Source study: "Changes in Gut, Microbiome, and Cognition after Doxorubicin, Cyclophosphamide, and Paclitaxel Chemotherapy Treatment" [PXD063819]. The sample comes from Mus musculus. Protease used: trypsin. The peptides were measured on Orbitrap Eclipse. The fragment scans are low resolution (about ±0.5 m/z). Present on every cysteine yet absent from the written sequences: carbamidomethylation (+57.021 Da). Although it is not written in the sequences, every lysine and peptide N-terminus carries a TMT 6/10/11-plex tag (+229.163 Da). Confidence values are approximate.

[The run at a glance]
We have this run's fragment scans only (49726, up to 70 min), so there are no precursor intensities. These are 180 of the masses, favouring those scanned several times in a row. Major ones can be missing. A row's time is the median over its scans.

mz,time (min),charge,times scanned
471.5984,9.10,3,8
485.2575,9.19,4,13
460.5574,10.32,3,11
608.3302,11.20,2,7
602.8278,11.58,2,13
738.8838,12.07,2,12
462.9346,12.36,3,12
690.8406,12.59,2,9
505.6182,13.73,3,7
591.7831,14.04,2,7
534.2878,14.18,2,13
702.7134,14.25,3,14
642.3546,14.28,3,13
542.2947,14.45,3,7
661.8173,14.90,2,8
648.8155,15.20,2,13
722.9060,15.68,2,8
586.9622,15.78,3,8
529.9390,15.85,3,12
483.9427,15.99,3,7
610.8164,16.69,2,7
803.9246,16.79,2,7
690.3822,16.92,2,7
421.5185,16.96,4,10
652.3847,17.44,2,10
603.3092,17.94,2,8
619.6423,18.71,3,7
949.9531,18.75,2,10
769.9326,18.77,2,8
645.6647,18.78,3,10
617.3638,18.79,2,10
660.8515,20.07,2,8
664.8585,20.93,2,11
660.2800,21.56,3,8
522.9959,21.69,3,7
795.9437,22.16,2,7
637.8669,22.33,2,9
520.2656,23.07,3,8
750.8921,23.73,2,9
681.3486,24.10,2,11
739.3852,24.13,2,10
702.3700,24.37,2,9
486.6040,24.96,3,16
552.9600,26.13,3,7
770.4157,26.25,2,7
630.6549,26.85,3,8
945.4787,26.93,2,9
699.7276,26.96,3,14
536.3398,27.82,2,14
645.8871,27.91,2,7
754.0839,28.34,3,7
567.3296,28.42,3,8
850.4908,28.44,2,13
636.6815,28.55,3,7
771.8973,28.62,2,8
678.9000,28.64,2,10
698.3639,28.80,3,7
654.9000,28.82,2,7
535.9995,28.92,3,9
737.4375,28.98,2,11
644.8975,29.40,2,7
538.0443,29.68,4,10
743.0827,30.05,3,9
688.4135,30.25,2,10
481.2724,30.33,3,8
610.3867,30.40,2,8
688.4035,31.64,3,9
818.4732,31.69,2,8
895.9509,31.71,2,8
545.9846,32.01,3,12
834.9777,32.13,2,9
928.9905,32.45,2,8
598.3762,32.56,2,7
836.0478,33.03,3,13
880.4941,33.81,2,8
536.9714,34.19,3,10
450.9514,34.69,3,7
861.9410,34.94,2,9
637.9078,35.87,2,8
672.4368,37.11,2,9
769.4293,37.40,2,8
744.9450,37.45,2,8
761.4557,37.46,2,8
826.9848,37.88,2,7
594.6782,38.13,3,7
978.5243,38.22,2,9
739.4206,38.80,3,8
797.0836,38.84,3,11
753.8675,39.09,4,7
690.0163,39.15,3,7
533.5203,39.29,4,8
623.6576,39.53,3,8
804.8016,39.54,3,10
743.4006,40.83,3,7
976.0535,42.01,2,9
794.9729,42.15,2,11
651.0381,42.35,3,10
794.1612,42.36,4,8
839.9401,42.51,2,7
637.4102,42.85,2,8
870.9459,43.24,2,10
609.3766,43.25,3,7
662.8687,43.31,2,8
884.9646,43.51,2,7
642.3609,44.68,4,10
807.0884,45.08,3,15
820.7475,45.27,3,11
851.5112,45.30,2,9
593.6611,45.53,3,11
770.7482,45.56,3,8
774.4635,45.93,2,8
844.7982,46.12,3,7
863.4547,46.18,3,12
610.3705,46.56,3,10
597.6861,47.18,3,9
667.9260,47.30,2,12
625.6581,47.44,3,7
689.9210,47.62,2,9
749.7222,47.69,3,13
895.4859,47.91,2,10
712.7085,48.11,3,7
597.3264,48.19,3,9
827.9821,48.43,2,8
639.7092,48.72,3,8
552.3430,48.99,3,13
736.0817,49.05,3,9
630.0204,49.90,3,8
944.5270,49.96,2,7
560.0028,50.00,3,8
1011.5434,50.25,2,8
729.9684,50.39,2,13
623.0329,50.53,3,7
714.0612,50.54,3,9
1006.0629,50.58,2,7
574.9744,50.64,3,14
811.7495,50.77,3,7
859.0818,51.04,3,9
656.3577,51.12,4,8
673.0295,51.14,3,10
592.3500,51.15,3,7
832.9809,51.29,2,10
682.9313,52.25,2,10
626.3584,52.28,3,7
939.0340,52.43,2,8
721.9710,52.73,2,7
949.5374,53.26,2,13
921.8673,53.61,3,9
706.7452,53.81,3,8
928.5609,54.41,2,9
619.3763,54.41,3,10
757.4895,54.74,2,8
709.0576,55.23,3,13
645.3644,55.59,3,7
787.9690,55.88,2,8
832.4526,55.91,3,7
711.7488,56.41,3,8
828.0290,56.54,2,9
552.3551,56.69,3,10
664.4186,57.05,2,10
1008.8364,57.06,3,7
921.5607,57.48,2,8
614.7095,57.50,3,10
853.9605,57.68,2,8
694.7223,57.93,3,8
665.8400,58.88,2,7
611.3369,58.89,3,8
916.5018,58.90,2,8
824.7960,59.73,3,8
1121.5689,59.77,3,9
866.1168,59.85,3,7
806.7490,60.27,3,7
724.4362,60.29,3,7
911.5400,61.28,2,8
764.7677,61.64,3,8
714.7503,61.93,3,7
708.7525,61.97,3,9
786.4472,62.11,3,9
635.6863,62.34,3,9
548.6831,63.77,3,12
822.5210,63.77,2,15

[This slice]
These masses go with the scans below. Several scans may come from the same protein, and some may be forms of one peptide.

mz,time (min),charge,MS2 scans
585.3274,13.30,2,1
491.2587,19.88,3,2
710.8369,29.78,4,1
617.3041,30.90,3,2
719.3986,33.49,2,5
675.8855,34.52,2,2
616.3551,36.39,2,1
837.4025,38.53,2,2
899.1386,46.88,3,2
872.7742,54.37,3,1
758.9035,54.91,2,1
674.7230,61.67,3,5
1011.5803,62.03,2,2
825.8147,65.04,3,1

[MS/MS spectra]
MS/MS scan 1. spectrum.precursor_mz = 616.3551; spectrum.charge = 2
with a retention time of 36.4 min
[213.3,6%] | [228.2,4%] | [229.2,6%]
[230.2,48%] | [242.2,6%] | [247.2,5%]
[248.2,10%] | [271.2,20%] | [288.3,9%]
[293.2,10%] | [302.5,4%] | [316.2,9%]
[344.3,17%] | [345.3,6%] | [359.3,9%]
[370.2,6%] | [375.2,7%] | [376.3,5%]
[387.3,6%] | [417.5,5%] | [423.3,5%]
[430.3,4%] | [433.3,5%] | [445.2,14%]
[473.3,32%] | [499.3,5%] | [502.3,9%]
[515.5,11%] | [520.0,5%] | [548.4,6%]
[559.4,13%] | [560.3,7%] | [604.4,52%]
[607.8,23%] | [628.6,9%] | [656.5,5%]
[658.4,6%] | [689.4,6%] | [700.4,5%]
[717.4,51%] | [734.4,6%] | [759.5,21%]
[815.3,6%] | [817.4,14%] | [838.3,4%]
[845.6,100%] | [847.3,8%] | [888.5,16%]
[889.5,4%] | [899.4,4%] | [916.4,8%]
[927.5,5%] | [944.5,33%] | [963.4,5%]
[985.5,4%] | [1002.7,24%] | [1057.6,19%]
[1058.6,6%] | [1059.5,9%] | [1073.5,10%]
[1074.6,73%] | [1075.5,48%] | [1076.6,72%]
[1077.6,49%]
What each peak is: 288.3 [y_2+]; 387.3 [y_3+]; 515.5 [y_4+]; 628.6 [y_5+]; 759.5 [y_6+]; 888.5 [y_7+]; 344.3 [b_1+]; 473.3 [b_2+]; 604.4 [b_3+]; 717.4 [b_4+]; 845.6 [b_5+]; 944.5 [b_6+]; 1057.6 [b_7+]; 271.2 [y_2-NH3+]; 370.2 [y_3-NH3+]; 700.4 [b_4-NH3+]; 927.5 [b_6-NH3+]; 316.2 [a_1+]; 445.2 [a_2+]; 689.4 [a_4+]; 817.4 [a_5+]; 607.8 [precursor-H2O++]; 889.5 [y_7+ M+1]; 1058.6 [b_7+ M+1]
Peptide call: NEMLQVLR, probability 0.99

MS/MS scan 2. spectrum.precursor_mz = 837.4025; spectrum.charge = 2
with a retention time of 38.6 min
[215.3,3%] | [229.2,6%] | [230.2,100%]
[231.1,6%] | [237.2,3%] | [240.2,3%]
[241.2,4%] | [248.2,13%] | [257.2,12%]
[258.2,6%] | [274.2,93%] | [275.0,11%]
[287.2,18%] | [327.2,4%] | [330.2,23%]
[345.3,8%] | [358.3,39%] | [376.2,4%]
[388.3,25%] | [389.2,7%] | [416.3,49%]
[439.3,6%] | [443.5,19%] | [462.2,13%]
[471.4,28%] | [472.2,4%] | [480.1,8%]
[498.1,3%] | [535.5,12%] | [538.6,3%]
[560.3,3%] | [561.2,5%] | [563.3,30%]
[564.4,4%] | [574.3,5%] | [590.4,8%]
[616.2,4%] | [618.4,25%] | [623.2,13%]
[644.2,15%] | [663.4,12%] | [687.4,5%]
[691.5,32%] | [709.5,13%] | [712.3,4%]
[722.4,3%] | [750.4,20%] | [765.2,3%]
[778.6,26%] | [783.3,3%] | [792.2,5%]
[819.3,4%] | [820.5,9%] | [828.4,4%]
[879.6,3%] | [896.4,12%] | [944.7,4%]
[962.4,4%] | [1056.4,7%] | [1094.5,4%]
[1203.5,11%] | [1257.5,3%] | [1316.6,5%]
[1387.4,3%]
What each peak is: 274.2 [y_2+]; 389.2 [y_3+]; 712.3 [y_5+]; 896.4 [y_7+]; 1056.4 [y_8+]; 1203.5 [y_9+]; 1316.6 [y_10+]; 287.2 [b_1+]; 358.3 [b_2+]; 471.4 [b_3+]; 618.4 [b_4+]; 778.6 [b_5+]; 962.4 [b_7+]; 257.2 [y_2-NH3+]; 330.2 [a_2+]; 590.4 [a_4+]; 750.4 [a_5+]; 828.4 [precursor-H2O++]; 472.2 [b_3+ M+1]
Peptide call: GAIFCPSCYDVR, probability 0.99

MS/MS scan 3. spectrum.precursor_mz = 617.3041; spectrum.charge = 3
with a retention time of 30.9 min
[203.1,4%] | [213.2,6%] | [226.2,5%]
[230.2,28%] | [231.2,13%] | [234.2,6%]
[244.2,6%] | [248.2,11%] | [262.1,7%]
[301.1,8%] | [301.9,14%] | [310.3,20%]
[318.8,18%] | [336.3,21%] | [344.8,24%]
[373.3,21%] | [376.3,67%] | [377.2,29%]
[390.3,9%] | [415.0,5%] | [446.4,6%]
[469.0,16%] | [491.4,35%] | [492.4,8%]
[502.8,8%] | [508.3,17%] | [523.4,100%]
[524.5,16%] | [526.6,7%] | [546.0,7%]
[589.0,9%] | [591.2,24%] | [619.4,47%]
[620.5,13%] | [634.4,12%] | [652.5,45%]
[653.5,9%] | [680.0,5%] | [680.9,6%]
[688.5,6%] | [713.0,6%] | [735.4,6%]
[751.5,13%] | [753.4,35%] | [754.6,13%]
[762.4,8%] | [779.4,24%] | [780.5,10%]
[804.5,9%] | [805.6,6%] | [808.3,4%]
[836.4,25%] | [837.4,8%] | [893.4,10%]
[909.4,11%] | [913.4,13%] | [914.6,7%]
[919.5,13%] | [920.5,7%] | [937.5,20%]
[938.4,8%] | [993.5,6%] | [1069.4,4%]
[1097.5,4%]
What each peak is: 376.3 [y_1+]; 523.4 [y_2+]; 262.1 [y_2++]; 652.5 [y_3+]; 753.4 [y_4+]; 913.4 [y_5+]; 491.4 [b_2+]; 619.4 [b_3+]; 779.4 [b_4+]; 836.4 [b_5+]; 937.5 [b_6+]; 1097.5 [b_7+]; 634.4 [y_3-H2O+]; 735.4 [y_4-H2O+]; 762.4 [b_4-NH3+]; 919.5 [b_6-H2O+]; 492.4 [b_2+ M+1]; 524.5 [y_2+ M+1]; 620.5 [b_3+ M+1]; 653.5 [y_3+ M+1]; 754.6 [y_4+ M+1]; 780.5 [b_4+ M+1]; 837.4 [b_5+ M+1]; 914.6 [y_5+ M+1]; 938.4 [b_6+ M+1]
Peptide call: FNQCGTCTEFK, probability 0.99

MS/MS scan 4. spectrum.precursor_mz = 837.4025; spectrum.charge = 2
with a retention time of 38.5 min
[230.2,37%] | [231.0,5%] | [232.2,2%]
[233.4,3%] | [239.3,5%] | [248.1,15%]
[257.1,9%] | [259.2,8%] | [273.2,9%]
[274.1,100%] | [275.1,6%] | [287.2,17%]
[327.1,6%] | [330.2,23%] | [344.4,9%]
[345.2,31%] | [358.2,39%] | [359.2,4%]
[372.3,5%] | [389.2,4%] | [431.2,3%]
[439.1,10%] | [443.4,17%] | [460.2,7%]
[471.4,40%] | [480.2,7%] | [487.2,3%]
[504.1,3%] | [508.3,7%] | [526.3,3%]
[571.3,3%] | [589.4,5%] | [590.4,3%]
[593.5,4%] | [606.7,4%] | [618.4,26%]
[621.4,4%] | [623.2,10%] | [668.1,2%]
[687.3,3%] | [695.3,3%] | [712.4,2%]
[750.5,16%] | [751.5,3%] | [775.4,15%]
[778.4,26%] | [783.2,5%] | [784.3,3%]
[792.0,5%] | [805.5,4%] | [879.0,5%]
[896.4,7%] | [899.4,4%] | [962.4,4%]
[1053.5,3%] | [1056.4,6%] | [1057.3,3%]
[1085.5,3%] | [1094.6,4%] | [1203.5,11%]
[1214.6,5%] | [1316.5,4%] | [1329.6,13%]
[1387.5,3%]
Same precursor as scan 2 and at about the same time. Recurring here: scan 2's b_7+, y_2+, y_3+, y_5+, y_7+, y_8+, y_9+ and y_10+.
What each peak is: 274.1 [y_2+]; 389.2 [y_3+]; 712.4 [y_5+]; 896.4 [y_7+]; 1056.4 [y_8+]; 1203.5 [y_9+]; 1316.5 [y_10+]; 1387.5 [y_11+]; 287.2 [b_1+]; 358.2 [b_2+]; 471.4 [b_3+]; 618.4 [b_4+]; 778.4 [b_5+]; 962.4 [b_7+]; 257.1 [y_2-NH3+]; 372.3 [y_3-NH3+]; 695.3 [y_5-NH3+]; 259.2 [a_1+]; 330.2 [a_2+]; 443.4 [a_3+]; 750.5 [a_5+]; 1094.6 [a_8+]; 359.2 [b_2+ M+1]; 1057.3 [y_8+ M+1]
Peptide call: GAIFCPSCYDVR, probability 0.99

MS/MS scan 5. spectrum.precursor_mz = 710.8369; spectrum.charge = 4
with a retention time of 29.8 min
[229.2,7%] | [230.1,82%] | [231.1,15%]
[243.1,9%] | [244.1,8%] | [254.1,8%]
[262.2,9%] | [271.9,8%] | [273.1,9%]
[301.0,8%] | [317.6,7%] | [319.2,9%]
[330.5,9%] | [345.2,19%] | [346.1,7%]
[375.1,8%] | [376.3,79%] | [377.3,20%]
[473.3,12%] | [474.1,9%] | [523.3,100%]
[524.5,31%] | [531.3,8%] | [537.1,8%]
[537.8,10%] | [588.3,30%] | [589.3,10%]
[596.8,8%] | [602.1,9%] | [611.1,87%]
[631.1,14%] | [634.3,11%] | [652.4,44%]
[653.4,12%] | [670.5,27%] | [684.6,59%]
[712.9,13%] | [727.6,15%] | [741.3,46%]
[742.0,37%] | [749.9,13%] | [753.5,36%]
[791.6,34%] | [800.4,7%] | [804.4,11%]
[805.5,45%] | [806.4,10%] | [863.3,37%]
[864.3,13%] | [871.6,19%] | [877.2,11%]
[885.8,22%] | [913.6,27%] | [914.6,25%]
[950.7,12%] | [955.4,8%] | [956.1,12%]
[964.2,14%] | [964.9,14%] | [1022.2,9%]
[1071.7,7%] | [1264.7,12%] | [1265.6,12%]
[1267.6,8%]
Compared with scan 3, the neutral mass is about 990.43 Da heavier. Shared peaks include scan 3's y_1+, y_2+, y_2++, y_3+, y_4+ and y_5+.
What each peak is: 376.3 [y_1+]; 523.3 [y_2+]; 262.2 [y_2++]; 652.4 [y_3+]; 753.5 [y_4+]; 913.6 [y_5+]; 1071.7 [y_7+]; 345.2 [b_1+]; 473.3 [b_2+]; 588.3 [b_3+]; 863.3 [b_5+]; 611.1 [b_6++]; 684.6 [b_7++]; 741.3 [b_8++]; 805.5 [b_9++]; 885.8 [b_10++]; 964.9 [b_12++]; 377.3 [y_1+ M+1]; 524.5 [y_2+ M+1]; 589.3 [b_3+ M+1]; 653.4 [y_3+ M+1]; 864.3 [b_5+ M+1]
Peptide call: DQDCDKFNQCGTCTEFK, probability 0.99

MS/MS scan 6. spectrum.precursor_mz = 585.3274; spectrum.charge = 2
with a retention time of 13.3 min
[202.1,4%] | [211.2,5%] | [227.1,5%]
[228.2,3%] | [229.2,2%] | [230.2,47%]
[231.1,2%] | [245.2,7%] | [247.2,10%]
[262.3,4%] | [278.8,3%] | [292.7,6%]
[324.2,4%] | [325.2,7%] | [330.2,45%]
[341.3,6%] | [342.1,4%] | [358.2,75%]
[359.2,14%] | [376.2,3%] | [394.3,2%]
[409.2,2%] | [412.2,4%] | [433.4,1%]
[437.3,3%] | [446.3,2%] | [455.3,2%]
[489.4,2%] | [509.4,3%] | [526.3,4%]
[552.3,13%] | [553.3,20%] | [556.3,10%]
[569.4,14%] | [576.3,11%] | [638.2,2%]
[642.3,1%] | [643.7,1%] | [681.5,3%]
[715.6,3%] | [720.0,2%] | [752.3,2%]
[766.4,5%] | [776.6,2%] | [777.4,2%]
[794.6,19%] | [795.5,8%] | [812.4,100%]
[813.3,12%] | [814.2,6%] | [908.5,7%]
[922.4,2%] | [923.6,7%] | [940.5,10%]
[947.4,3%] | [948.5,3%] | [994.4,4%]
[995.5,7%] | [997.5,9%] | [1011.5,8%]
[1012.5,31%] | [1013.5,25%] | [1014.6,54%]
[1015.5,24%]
What each peak is: 262.3 [y_2+]; 376.2 [y_3+]; 489.4 [y_4+]; 812.4 [y_7+]; 358.2 [b_1+]; 455.3 [b_2+]; 681.5 [b_4+]; 794.6 [b_5+]; 908.5 [b_6+]; 995.5 [b_7+]; 569.4 [y_5-NH3+]; 437.3 [b_2-H2O+]; 330.2 [a_1+]; 556.3 [a_3+]; 766.4 [a_5+]; 576.3 [precursor-H2O++]; 359.2 [b_1+ M+1]; 795.5 [b_5+ M+1]; 813.3 [y_7+ M+1]
Peptide call: QPEPLNSR, probability 0.99

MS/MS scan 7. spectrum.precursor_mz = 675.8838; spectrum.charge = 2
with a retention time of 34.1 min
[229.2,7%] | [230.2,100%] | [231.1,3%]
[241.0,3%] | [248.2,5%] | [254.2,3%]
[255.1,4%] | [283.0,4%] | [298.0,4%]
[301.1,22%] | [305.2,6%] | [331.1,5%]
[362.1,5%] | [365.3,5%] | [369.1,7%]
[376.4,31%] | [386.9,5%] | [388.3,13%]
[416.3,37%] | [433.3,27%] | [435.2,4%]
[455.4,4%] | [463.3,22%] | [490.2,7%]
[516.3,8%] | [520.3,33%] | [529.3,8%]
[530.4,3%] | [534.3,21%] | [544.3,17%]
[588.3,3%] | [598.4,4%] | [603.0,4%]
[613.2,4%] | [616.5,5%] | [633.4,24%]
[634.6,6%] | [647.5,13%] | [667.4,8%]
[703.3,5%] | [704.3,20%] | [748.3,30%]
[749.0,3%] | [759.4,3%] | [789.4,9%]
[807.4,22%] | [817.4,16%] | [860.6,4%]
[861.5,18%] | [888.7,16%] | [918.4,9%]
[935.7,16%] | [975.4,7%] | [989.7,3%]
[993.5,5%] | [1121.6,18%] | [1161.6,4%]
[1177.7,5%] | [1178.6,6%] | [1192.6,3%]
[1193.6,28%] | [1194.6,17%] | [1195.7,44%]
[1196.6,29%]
What each peak is: 376.4 [y_1+]; 463.3 [y_2+]; 534.3 [y_3+]; 647.5 [y_4+]; 807.4 [y_5+]; 935.7 [y_6+]; 416.3 [b_1+]; 544.3 [b_2+]; 704.3 [b_3+]; 817.4 [b_4+]; 975.4 [b_6+]; 918.4 [y_6-NH3+]; 388.3 [a_1+]; 860.6 [a_5+]; 516.3 [a_2+ or y_3-H2O+]
Peptide call: WQCLASK, probability 0.99

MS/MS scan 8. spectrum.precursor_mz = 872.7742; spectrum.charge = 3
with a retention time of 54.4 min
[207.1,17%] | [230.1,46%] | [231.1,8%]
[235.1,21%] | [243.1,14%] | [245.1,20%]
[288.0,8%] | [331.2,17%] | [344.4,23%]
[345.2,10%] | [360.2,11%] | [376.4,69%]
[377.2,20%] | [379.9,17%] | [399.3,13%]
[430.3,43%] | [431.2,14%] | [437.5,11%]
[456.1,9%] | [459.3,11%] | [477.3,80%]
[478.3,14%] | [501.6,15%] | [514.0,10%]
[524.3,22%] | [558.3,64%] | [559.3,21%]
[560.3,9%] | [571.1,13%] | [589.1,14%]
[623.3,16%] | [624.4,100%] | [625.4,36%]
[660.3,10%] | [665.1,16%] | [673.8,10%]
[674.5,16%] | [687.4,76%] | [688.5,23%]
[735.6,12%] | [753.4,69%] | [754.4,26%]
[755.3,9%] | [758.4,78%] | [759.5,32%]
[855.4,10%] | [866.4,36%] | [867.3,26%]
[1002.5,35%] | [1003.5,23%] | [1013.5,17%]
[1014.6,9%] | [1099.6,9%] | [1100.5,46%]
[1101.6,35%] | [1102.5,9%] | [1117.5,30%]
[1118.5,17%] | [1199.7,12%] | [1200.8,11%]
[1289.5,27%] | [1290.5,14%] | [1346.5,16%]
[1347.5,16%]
What each peak is: 376.4 [y_1+]; 477.3 [y_2+]; 624.4 [y_3+]; 753.4 [y_4+]; 866.4 [y_5+]; 1013.5 [y_6+]; 1100.5 [y_7+]; 1199.7 [y_8+]; 331.2 [b_1+]; 430.3 [b_2+]; 558.3 [b_3+]; 687.4 [b_4+]; 758.4 [b_5+]; 1002.5 [b_7+]; 1117.5 [b_8+]; 1289.5 [b_10+]; 1346.5 [b_11+]; 673.8 [b_11++]; 459.3 [y_2-H2O+]; 855.4 [b_6-H2O+]; 1099.6 [b_8-H2O+]; 377.2 [y_1+ M+1]; 431.2 [b_2+ M+1]; 478.3 [y_2+ M+1]; 559.3 [b_3+ M+1]; 625.4 [y_3+ M+1]; 688.5 [b_4+ M+1]; 754.4 [y_4+ M+1]; 759.5 [b_5+ M+1]; 867.3 [y_5+ M+1]; 1003.5 [b_7+ M+1]; 1014.6 [y_6+ M+1]; 1101.6 [y_7+ M+1]; 1118.5 [b_8+ M+1]; 1200.8 [y_8+ M+1]; 1290.5 [b_10+ M+1]; 1347.5 [b_11+ M+1]
Peptide call: TVQEADEDGDGAVSFLEFTK, probability 0.99

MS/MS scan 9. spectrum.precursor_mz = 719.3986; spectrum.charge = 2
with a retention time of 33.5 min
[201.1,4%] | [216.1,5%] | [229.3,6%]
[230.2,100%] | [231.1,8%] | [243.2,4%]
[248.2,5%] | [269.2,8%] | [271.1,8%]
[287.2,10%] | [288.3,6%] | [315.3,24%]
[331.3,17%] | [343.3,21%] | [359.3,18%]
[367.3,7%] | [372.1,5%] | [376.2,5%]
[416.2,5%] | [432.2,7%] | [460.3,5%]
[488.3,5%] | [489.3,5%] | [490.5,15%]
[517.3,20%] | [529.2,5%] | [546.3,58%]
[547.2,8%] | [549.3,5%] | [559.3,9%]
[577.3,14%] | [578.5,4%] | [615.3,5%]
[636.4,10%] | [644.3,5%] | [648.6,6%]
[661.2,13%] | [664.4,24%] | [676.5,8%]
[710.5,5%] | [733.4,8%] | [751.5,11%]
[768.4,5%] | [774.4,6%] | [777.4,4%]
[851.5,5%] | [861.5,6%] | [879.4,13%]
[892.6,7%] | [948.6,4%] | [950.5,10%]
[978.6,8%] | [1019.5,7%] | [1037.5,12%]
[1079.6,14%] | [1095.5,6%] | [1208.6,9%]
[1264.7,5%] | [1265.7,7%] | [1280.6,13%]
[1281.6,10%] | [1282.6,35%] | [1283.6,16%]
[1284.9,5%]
What each peak is: 488.3 [y_4+]; 559.3 [y_5+]; 774.4 [y_7+]; 978.6 [y_9+]; 1079.6 [y_10+]; 359.3 [b_1+]; 460.3 [b_2+]; 517.3 [b_3+]; 664.4 [b_4+]; 751.5 [b_5+]; 879.4 [b_6+]; 950.5 [b_7+]; 1037.5 [b_8+]; 733.4 [b_5-H2O+]; 861.5 [b_6-H2O+]; 1019.5 [b_8-H2O+]; 331.3 [a_1+]; 432.2 [a_2+]; 636.4 [a_4+]; 851.5 [a_6+]; 271.1 [y_2-NH3+ or y_5-H2O++]; 710.5 [precursor-H2O++]
Peptide call: ETGFSQASLLR, probability 0.99

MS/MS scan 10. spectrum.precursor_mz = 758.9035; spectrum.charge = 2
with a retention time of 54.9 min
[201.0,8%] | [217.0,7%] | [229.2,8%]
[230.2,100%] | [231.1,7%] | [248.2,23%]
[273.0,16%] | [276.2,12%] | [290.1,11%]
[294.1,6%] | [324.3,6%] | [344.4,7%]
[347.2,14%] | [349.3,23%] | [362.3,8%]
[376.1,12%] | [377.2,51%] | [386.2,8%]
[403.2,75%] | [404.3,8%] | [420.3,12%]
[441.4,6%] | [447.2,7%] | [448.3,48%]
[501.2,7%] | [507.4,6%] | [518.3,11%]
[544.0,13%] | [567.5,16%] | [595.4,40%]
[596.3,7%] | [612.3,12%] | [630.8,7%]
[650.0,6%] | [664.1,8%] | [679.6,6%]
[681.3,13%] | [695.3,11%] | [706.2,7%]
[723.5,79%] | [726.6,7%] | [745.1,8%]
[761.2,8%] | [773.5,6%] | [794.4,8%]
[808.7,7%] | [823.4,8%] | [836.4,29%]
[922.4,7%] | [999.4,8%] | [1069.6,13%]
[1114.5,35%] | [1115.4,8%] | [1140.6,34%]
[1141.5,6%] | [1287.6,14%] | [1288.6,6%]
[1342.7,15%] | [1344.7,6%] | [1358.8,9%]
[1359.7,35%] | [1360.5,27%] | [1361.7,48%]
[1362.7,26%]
What each peak is: 290.1 [y_2+]; 403.2 [y_3+]; 518.3 [y_4+]; 681.3 [y_5+]; 794.4 [y_6+]; 922.4 [y_7+]; 1069.6 [y_8+]; 1140.6 [y_9+]; 377.2 [b_1+]; 448.3 [b_2+]; 595.4 [b_3+]; 723.5 [b_4+]; 836.4 [b_5+]; 1114.5 [b_7+]; 1342.7 [b_9+]; 386.2 [y_3-NH3+]; 501.2 [y_4-NH3+]; 349.3 [a_1+]; 420.3 [a_2+]; 567.5 [a_3+]; 404.3 [y_3+ M+1]; 596.3 [b_3+ M+1]; 1115.4 [b_7+ M+1]; 1141.5 [y_9+ M+1]
Peptide call: FAFQLYDLDR, probability 0.99

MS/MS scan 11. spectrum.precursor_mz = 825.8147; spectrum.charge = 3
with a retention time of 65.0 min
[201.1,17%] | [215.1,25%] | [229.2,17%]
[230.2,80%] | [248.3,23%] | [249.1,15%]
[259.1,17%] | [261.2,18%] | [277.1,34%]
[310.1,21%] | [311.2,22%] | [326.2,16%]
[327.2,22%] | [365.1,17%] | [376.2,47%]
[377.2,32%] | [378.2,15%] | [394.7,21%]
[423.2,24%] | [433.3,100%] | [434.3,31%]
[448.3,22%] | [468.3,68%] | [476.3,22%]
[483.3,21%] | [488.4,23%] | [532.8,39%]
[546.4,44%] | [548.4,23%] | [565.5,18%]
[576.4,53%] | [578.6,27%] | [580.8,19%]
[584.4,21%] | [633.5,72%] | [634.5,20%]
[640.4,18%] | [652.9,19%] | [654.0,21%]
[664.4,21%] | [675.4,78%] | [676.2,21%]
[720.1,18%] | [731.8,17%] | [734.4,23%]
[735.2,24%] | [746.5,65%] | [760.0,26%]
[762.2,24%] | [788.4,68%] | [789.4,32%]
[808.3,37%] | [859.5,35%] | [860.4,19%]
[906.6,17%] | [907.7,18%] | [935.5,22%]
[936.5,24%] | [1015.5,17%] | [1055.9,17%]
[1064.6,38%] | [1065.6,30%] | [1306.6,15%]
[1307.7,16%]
What each peak is: 376.2 [y_1+]; 433.3 [y_2+]; 546.4 [y_3+]; 633.5 [y_4+]; 746.5 [y_5+]; 859.5 [y_6+]; 448.3 [b_2+]; 576.4 [b_3+]; 675.4 [b_4+]; 788.4 [b_5+]; 935.5 [b_6+]; 1064.6 [b_7+]; 532.8 [b_7++]; 1306.6 [b_9+]; 654.0 [b_9++]; 548.4 [a_3+]; 434.3 [y_2+ M+1]; 634.5 [y_4+ M+1]; 676.2 [b_4+ M+1]; 789.4 [b_5+ M+1]; 860.4 [y_6+ M+1]; 1065.6 [b_7+ M+1]
Peptide call: AFQVLM(ox)ELENPVLISLGK, probability 0.99

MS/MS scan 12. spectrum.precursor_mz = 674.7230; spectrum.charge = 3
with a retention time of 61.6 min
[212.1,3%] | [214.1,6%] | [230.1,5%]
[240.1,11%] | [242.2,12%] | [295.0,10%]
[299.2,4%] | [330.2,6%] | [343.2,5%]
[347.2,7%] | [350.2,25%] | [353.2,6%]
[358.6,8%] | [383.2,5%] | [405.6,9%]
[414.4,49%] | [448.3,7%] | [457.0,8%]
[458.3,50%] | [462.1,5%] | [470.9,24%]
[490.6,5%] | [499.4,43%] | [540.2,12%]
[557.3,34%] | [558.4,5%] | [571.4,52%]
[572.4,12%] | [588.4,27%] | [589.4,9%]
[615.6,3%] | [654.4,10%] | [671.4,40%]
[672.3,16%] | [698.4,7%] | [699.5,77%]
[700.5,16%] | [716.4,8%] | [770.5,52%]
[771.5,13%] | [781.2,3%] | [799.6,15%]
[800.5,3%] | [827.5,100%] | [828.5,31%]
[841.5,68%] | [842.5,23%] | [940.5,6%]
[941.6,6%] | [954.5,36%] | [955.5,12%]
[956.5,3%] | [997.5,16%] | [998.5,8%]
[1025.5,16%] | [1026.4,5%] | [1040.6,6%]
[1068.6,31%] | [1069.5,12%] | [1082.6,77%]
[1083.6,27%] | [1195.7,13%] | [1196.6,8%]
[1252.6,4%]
What each peak is: 347.2 [y_3+]; 557.3 [y_5+]; 671.4 [y_6+]; 770.5 [y_7+]; 841.5 [y_8+]; 954.5 [y_9+]; 1025.5 [y_10+]; 1082.6 [y_11+]; 1195.7 [y_12+]; 343.2 [b_1+]; 458.3 [b_2+]; 571.4 [b_3+]; 699.5 [b_4+]; 350.2 [b_4++]; 827.5 [b_5+]; 414.4 [b_5++]; 940.5 [b_6+]; 470.9 [b_6++]; 997.5 [b_7+]; 499.4 [b_7++]; 1068.6 [b_8+]; 330.2 [y_3-NH3+]; 540.2 [y_5-NH3+]; 654.4 [y_6-NH3+]; 799.6 [a_5+]; 558.4 [y_5+ M+1]; 572.4 [b_3+ M+1]; 672.3 [y_6+ M+1]; 700.5 [b_4+ M+1]; 771.5 [y_7+ M+1]; 828.5 [b_5+ M+1]; 842.5 [y_8+ M+1]; 955.5 [y_9+ M+1]; 998.5 [b_7+ M+1]; 1026.4 [y_10+ M+1]; 1069.5 [b_8+ M+1]; 1083.6 [y_11+ M+1]; 1196.6 [y_12+ M+1]
Peptide call: LDLQQIGALAVNPLGDR, probability 0.99

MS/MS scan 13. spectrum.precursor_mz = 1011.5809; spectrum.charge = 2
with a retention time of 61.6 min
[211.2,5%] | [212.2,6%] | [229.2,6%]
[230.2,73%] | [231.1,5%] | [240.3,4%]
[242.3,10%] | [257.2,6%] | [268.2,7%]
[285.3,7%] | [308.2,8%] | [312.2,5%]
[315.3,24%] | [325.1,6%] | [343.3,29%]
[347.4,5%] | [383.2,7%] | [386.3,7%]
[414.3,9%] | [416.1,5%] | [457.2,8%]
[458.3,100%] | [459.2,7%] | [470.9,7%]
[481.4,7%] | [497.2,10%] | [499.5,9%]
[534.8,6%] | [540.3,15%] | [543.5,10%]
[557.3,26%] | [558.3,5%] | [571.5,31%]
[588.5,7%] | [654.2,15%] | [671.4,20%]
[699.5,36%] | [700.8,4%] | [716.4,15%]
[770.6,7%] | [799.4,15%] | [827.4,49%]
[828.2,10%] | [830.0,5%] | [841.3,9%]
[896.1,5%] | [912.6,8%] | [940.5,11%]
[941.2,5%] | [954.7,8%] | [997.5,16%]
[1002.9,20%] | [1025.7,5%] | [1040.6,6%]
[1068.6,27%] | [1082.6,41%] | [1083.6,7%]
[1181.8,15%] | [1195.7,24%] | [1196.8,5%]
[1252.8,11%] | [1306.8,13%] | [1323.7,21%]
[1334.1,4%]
The same neutral mass as scan 12, at another charge and at about the same time. The peaks in common include scan 12's y_5+, y_6+, y_7+, y_8+, y_9+, y_10+, y_11+ and y_12+.
What each peak is: 347.4 [y_3+]; 557.3 [y_5+]; 671.4 [y_6+]; 770.6 [y_7+]; 841.3 [y_8+]; 954.7 [y_9+]; 1025.7 [y_10+]; 1082.6 [y_11+]; 1195.7 [y_12+]; 1323.7 [y_13+]; 343.3 [b_1+]; 458.3 [b_2+]; 571.5 [b_3+]; 699.5 [b_4+]; 827.4 [b_5+]; 940.5 [b_6+]; 997.5 [b_7+]; 1068.6 [b_8+]; 1181.8 [b_9+]; 1252.8 [b_10+]; 540.3 [y_5-NH3+]; 1306.8 [y_13-NH3+]; 315.3 [a_1+]; 543.5 [a_3+]; 799.4 [a_5+]; 912.6 [a_6+]; 1040.6 [a_8+]; 1002.9 [precursor-H2O++]; 459.2 [b_2+ M+1]; 558.3 [y_5+ M+1]; 1083.6 [y_11+ M+1]; 1196.8 [y_12+ M+1]
Peptide call: LDLQQIGALAVNPLGDR, probability 0.99

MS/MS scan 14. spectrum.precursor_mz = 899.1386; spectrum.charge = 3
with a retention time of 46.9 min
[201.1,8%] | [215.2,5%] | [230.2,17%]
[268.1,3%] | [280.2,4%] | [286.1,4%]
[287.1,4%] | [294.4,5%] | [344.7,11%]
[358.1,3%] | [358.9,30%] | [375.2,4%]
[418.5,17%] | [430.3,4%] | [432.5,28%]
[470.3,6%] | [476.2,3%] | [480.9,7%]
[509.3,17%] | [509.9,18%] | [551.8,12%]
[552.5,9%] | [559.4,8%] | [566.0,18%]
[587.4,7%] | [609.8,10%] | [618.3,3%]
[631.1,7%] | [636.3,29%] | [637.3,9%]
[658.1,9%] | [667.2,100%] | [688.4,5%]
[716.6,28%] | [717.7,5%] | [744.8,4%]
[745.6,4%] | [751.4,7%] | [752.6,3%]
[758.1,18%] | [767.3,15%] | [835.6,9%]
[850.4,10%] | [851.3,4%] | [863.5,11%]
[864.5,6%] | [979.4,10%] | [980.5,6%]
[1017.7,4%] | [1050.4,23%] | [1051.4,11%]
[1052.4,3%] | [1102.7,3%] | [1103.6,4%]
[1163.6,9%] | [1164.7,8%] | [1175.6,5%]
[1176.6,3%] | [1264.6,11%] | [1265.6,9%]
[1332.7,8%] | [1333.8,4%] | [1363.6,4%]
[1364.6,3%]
What each peak is: 375.2 [y_3+]; 476.2 [y_4+]; 636.3 [y_5+]; 751.4 [y_6+]; 850.4 [y_7+]; 979.4 [y_8+]; 1050.4 [y_9+]; 1163.6 [y_10+]; 1264.6 [y_11+]; 1363.6 [y_12+]; 587.4 [b_1+]; 294.4 [b_1++]; 358.9 [b_2++]; 863.5 [b_3+]; 432.5 [b_3++]; 480.9 [b_4++]; 1017.7 [b_5+]; 509.3 [b_5++]; 566.0 [b_6++]; 609.8 [b_7++]; 1332.7 [b_8+]; 667.2 [b_8++]; 767.3 [b_10++]; 286.1 [y_2-H2O+]; 618.3 [y_5-H2O+]; 758.1 [b_10-H2O++]; 559.4 [a_1+]; 688.4 [a_2+]; 835.6 [a_3+]; 1102.7 [a_6+]; 716.6 [b_2+ or b_9++]; 637.3 [y_5+ M+1]; 851.3 [y_7+ M+1]; 864.5 [b_3+ M+1]; 980.5 [y_8+ M+1]; 1051.4 [y_9+ M+1]; 1164.7 [y_10+ M+1]; 1265.6 [y_11+ M+1]; 1333.8 [b_8+ M+1]; 1364.6 [y_12+ M+1]
Peptide call: KEFPGLSDVTIAEVDCTAER, probability 0.99

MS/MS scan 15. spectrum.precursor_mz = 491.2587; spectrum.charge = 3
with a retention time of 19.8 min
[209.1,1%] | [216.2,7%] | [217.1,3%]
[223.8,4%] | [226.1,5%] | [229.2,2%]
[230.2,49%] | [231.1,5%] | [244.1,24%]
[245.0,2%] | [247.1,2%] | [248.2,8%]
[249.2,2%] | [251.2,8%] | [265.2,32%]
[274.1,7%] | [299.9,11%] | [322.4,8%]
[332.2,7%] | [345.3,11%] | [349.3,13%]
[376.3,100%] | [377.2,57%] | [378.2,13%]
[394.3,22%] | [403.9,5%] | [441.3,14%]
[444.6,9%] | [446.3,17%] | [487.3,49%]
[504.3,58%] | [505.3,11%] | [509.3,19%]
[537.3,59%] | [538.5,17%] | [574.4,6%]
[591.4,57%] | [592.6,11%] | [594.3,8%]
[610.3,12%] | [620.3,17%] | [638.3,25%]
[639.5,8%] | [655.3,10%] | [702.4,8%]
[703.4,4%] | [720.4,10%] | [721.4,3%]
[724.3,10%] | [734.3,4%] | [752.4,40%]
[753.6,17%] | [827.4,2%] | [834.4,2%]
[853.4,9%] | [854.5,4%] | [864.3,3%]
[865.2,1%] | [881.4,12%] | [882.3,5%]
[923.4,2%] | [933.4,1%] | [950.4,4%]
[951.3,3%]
What each peak is: 376.3 [y_1+]; 504.3 [y_2+]; 591.4 [y_3+]; 720.4 [y_4+]; 834.4 [y_5+]; 537.3 [b_2+]; 638.3 [b_3+]; 752.4 [b_4+]; 881.4 [b_5+]; 441.3 [b_5++]; 487.3 [y_2-NH3+]; 702.4 [y_4-H2O+]; 620.3 [b_3-H2O+]; 734.3 [b_4-H2O+]; 950.4 [b_6-H2O+]; 349.3 [a_1+]; 509.3 [a_2+]; 610.3 [a_3+]; 505.3 [y_2+ M+1]; 639.5 [b_3+ M+1]; 703.4 [y_4-H2O+ M+1]; 721.4 [y_4+ M+1]; 753.6 [b_4+ M+1]; 882.3 [b_5+ M+1]
Peptide call: FCTNESQK, probability 0.99

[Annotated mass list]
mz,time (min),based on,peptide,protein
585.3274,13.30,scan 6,QPEPLNSR,Chp2
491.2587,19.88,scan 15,FCTNESQK,Lhpp
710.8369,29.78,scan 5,DQDCDKFNQCGTCTEFK,Ctsz
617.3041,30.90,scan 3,FNQCGTCTEFK,Ctsz
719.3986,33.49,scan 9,ETGFSQASLLR,Chp2
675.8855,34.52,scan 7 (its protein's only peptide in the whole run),WQCLASK,Cyp4f13 (rests on one peptide)
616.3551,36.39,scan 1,NEMLQVLR,Chp2
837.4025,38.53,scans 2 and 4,GAIFCPSCYDVR,Pdlim7
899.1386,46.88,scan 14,KEFPGLSDVTIAEVDCTAER,Txndc5
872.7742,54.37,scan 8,TVQEADEDGDGAVSFLEFTK,Chp2
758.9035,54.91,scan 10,FAFQLYDLDR,Chp2
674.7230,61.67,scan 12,LDLQQIGALAVNPLGDR,Chp2
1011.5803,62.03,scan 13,LDLQQIGALAVNPLGDR,Chp2
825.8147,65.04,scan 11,AFQVLM(ox)ELENPVLISLGK,Lhpp

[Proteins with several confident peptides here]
- Scans 1, 6, 8, 9, 10, 12 and 13: 6 peptides of Calcineurin B homologous protein 2 (Chp2, Q9D869). These scans cover residues 20-30, 49-65, 105-112, 118-127, 134-141 and 160-179 of its 196 residues.
- Scans 3 and 5: 2 peptides of Cathepsin Z (Ctsz, Q9WUU7). These scans cover residues 163-179 of its 306 residues.
- Scans 11 and 15: 2 peptides of Phospholysine phosphohistidine inorganic pyrophosphate phosphatase (Lhpp, Q9D7I5). These scans cover residues 52-59 and 138-155 of its 270 residues.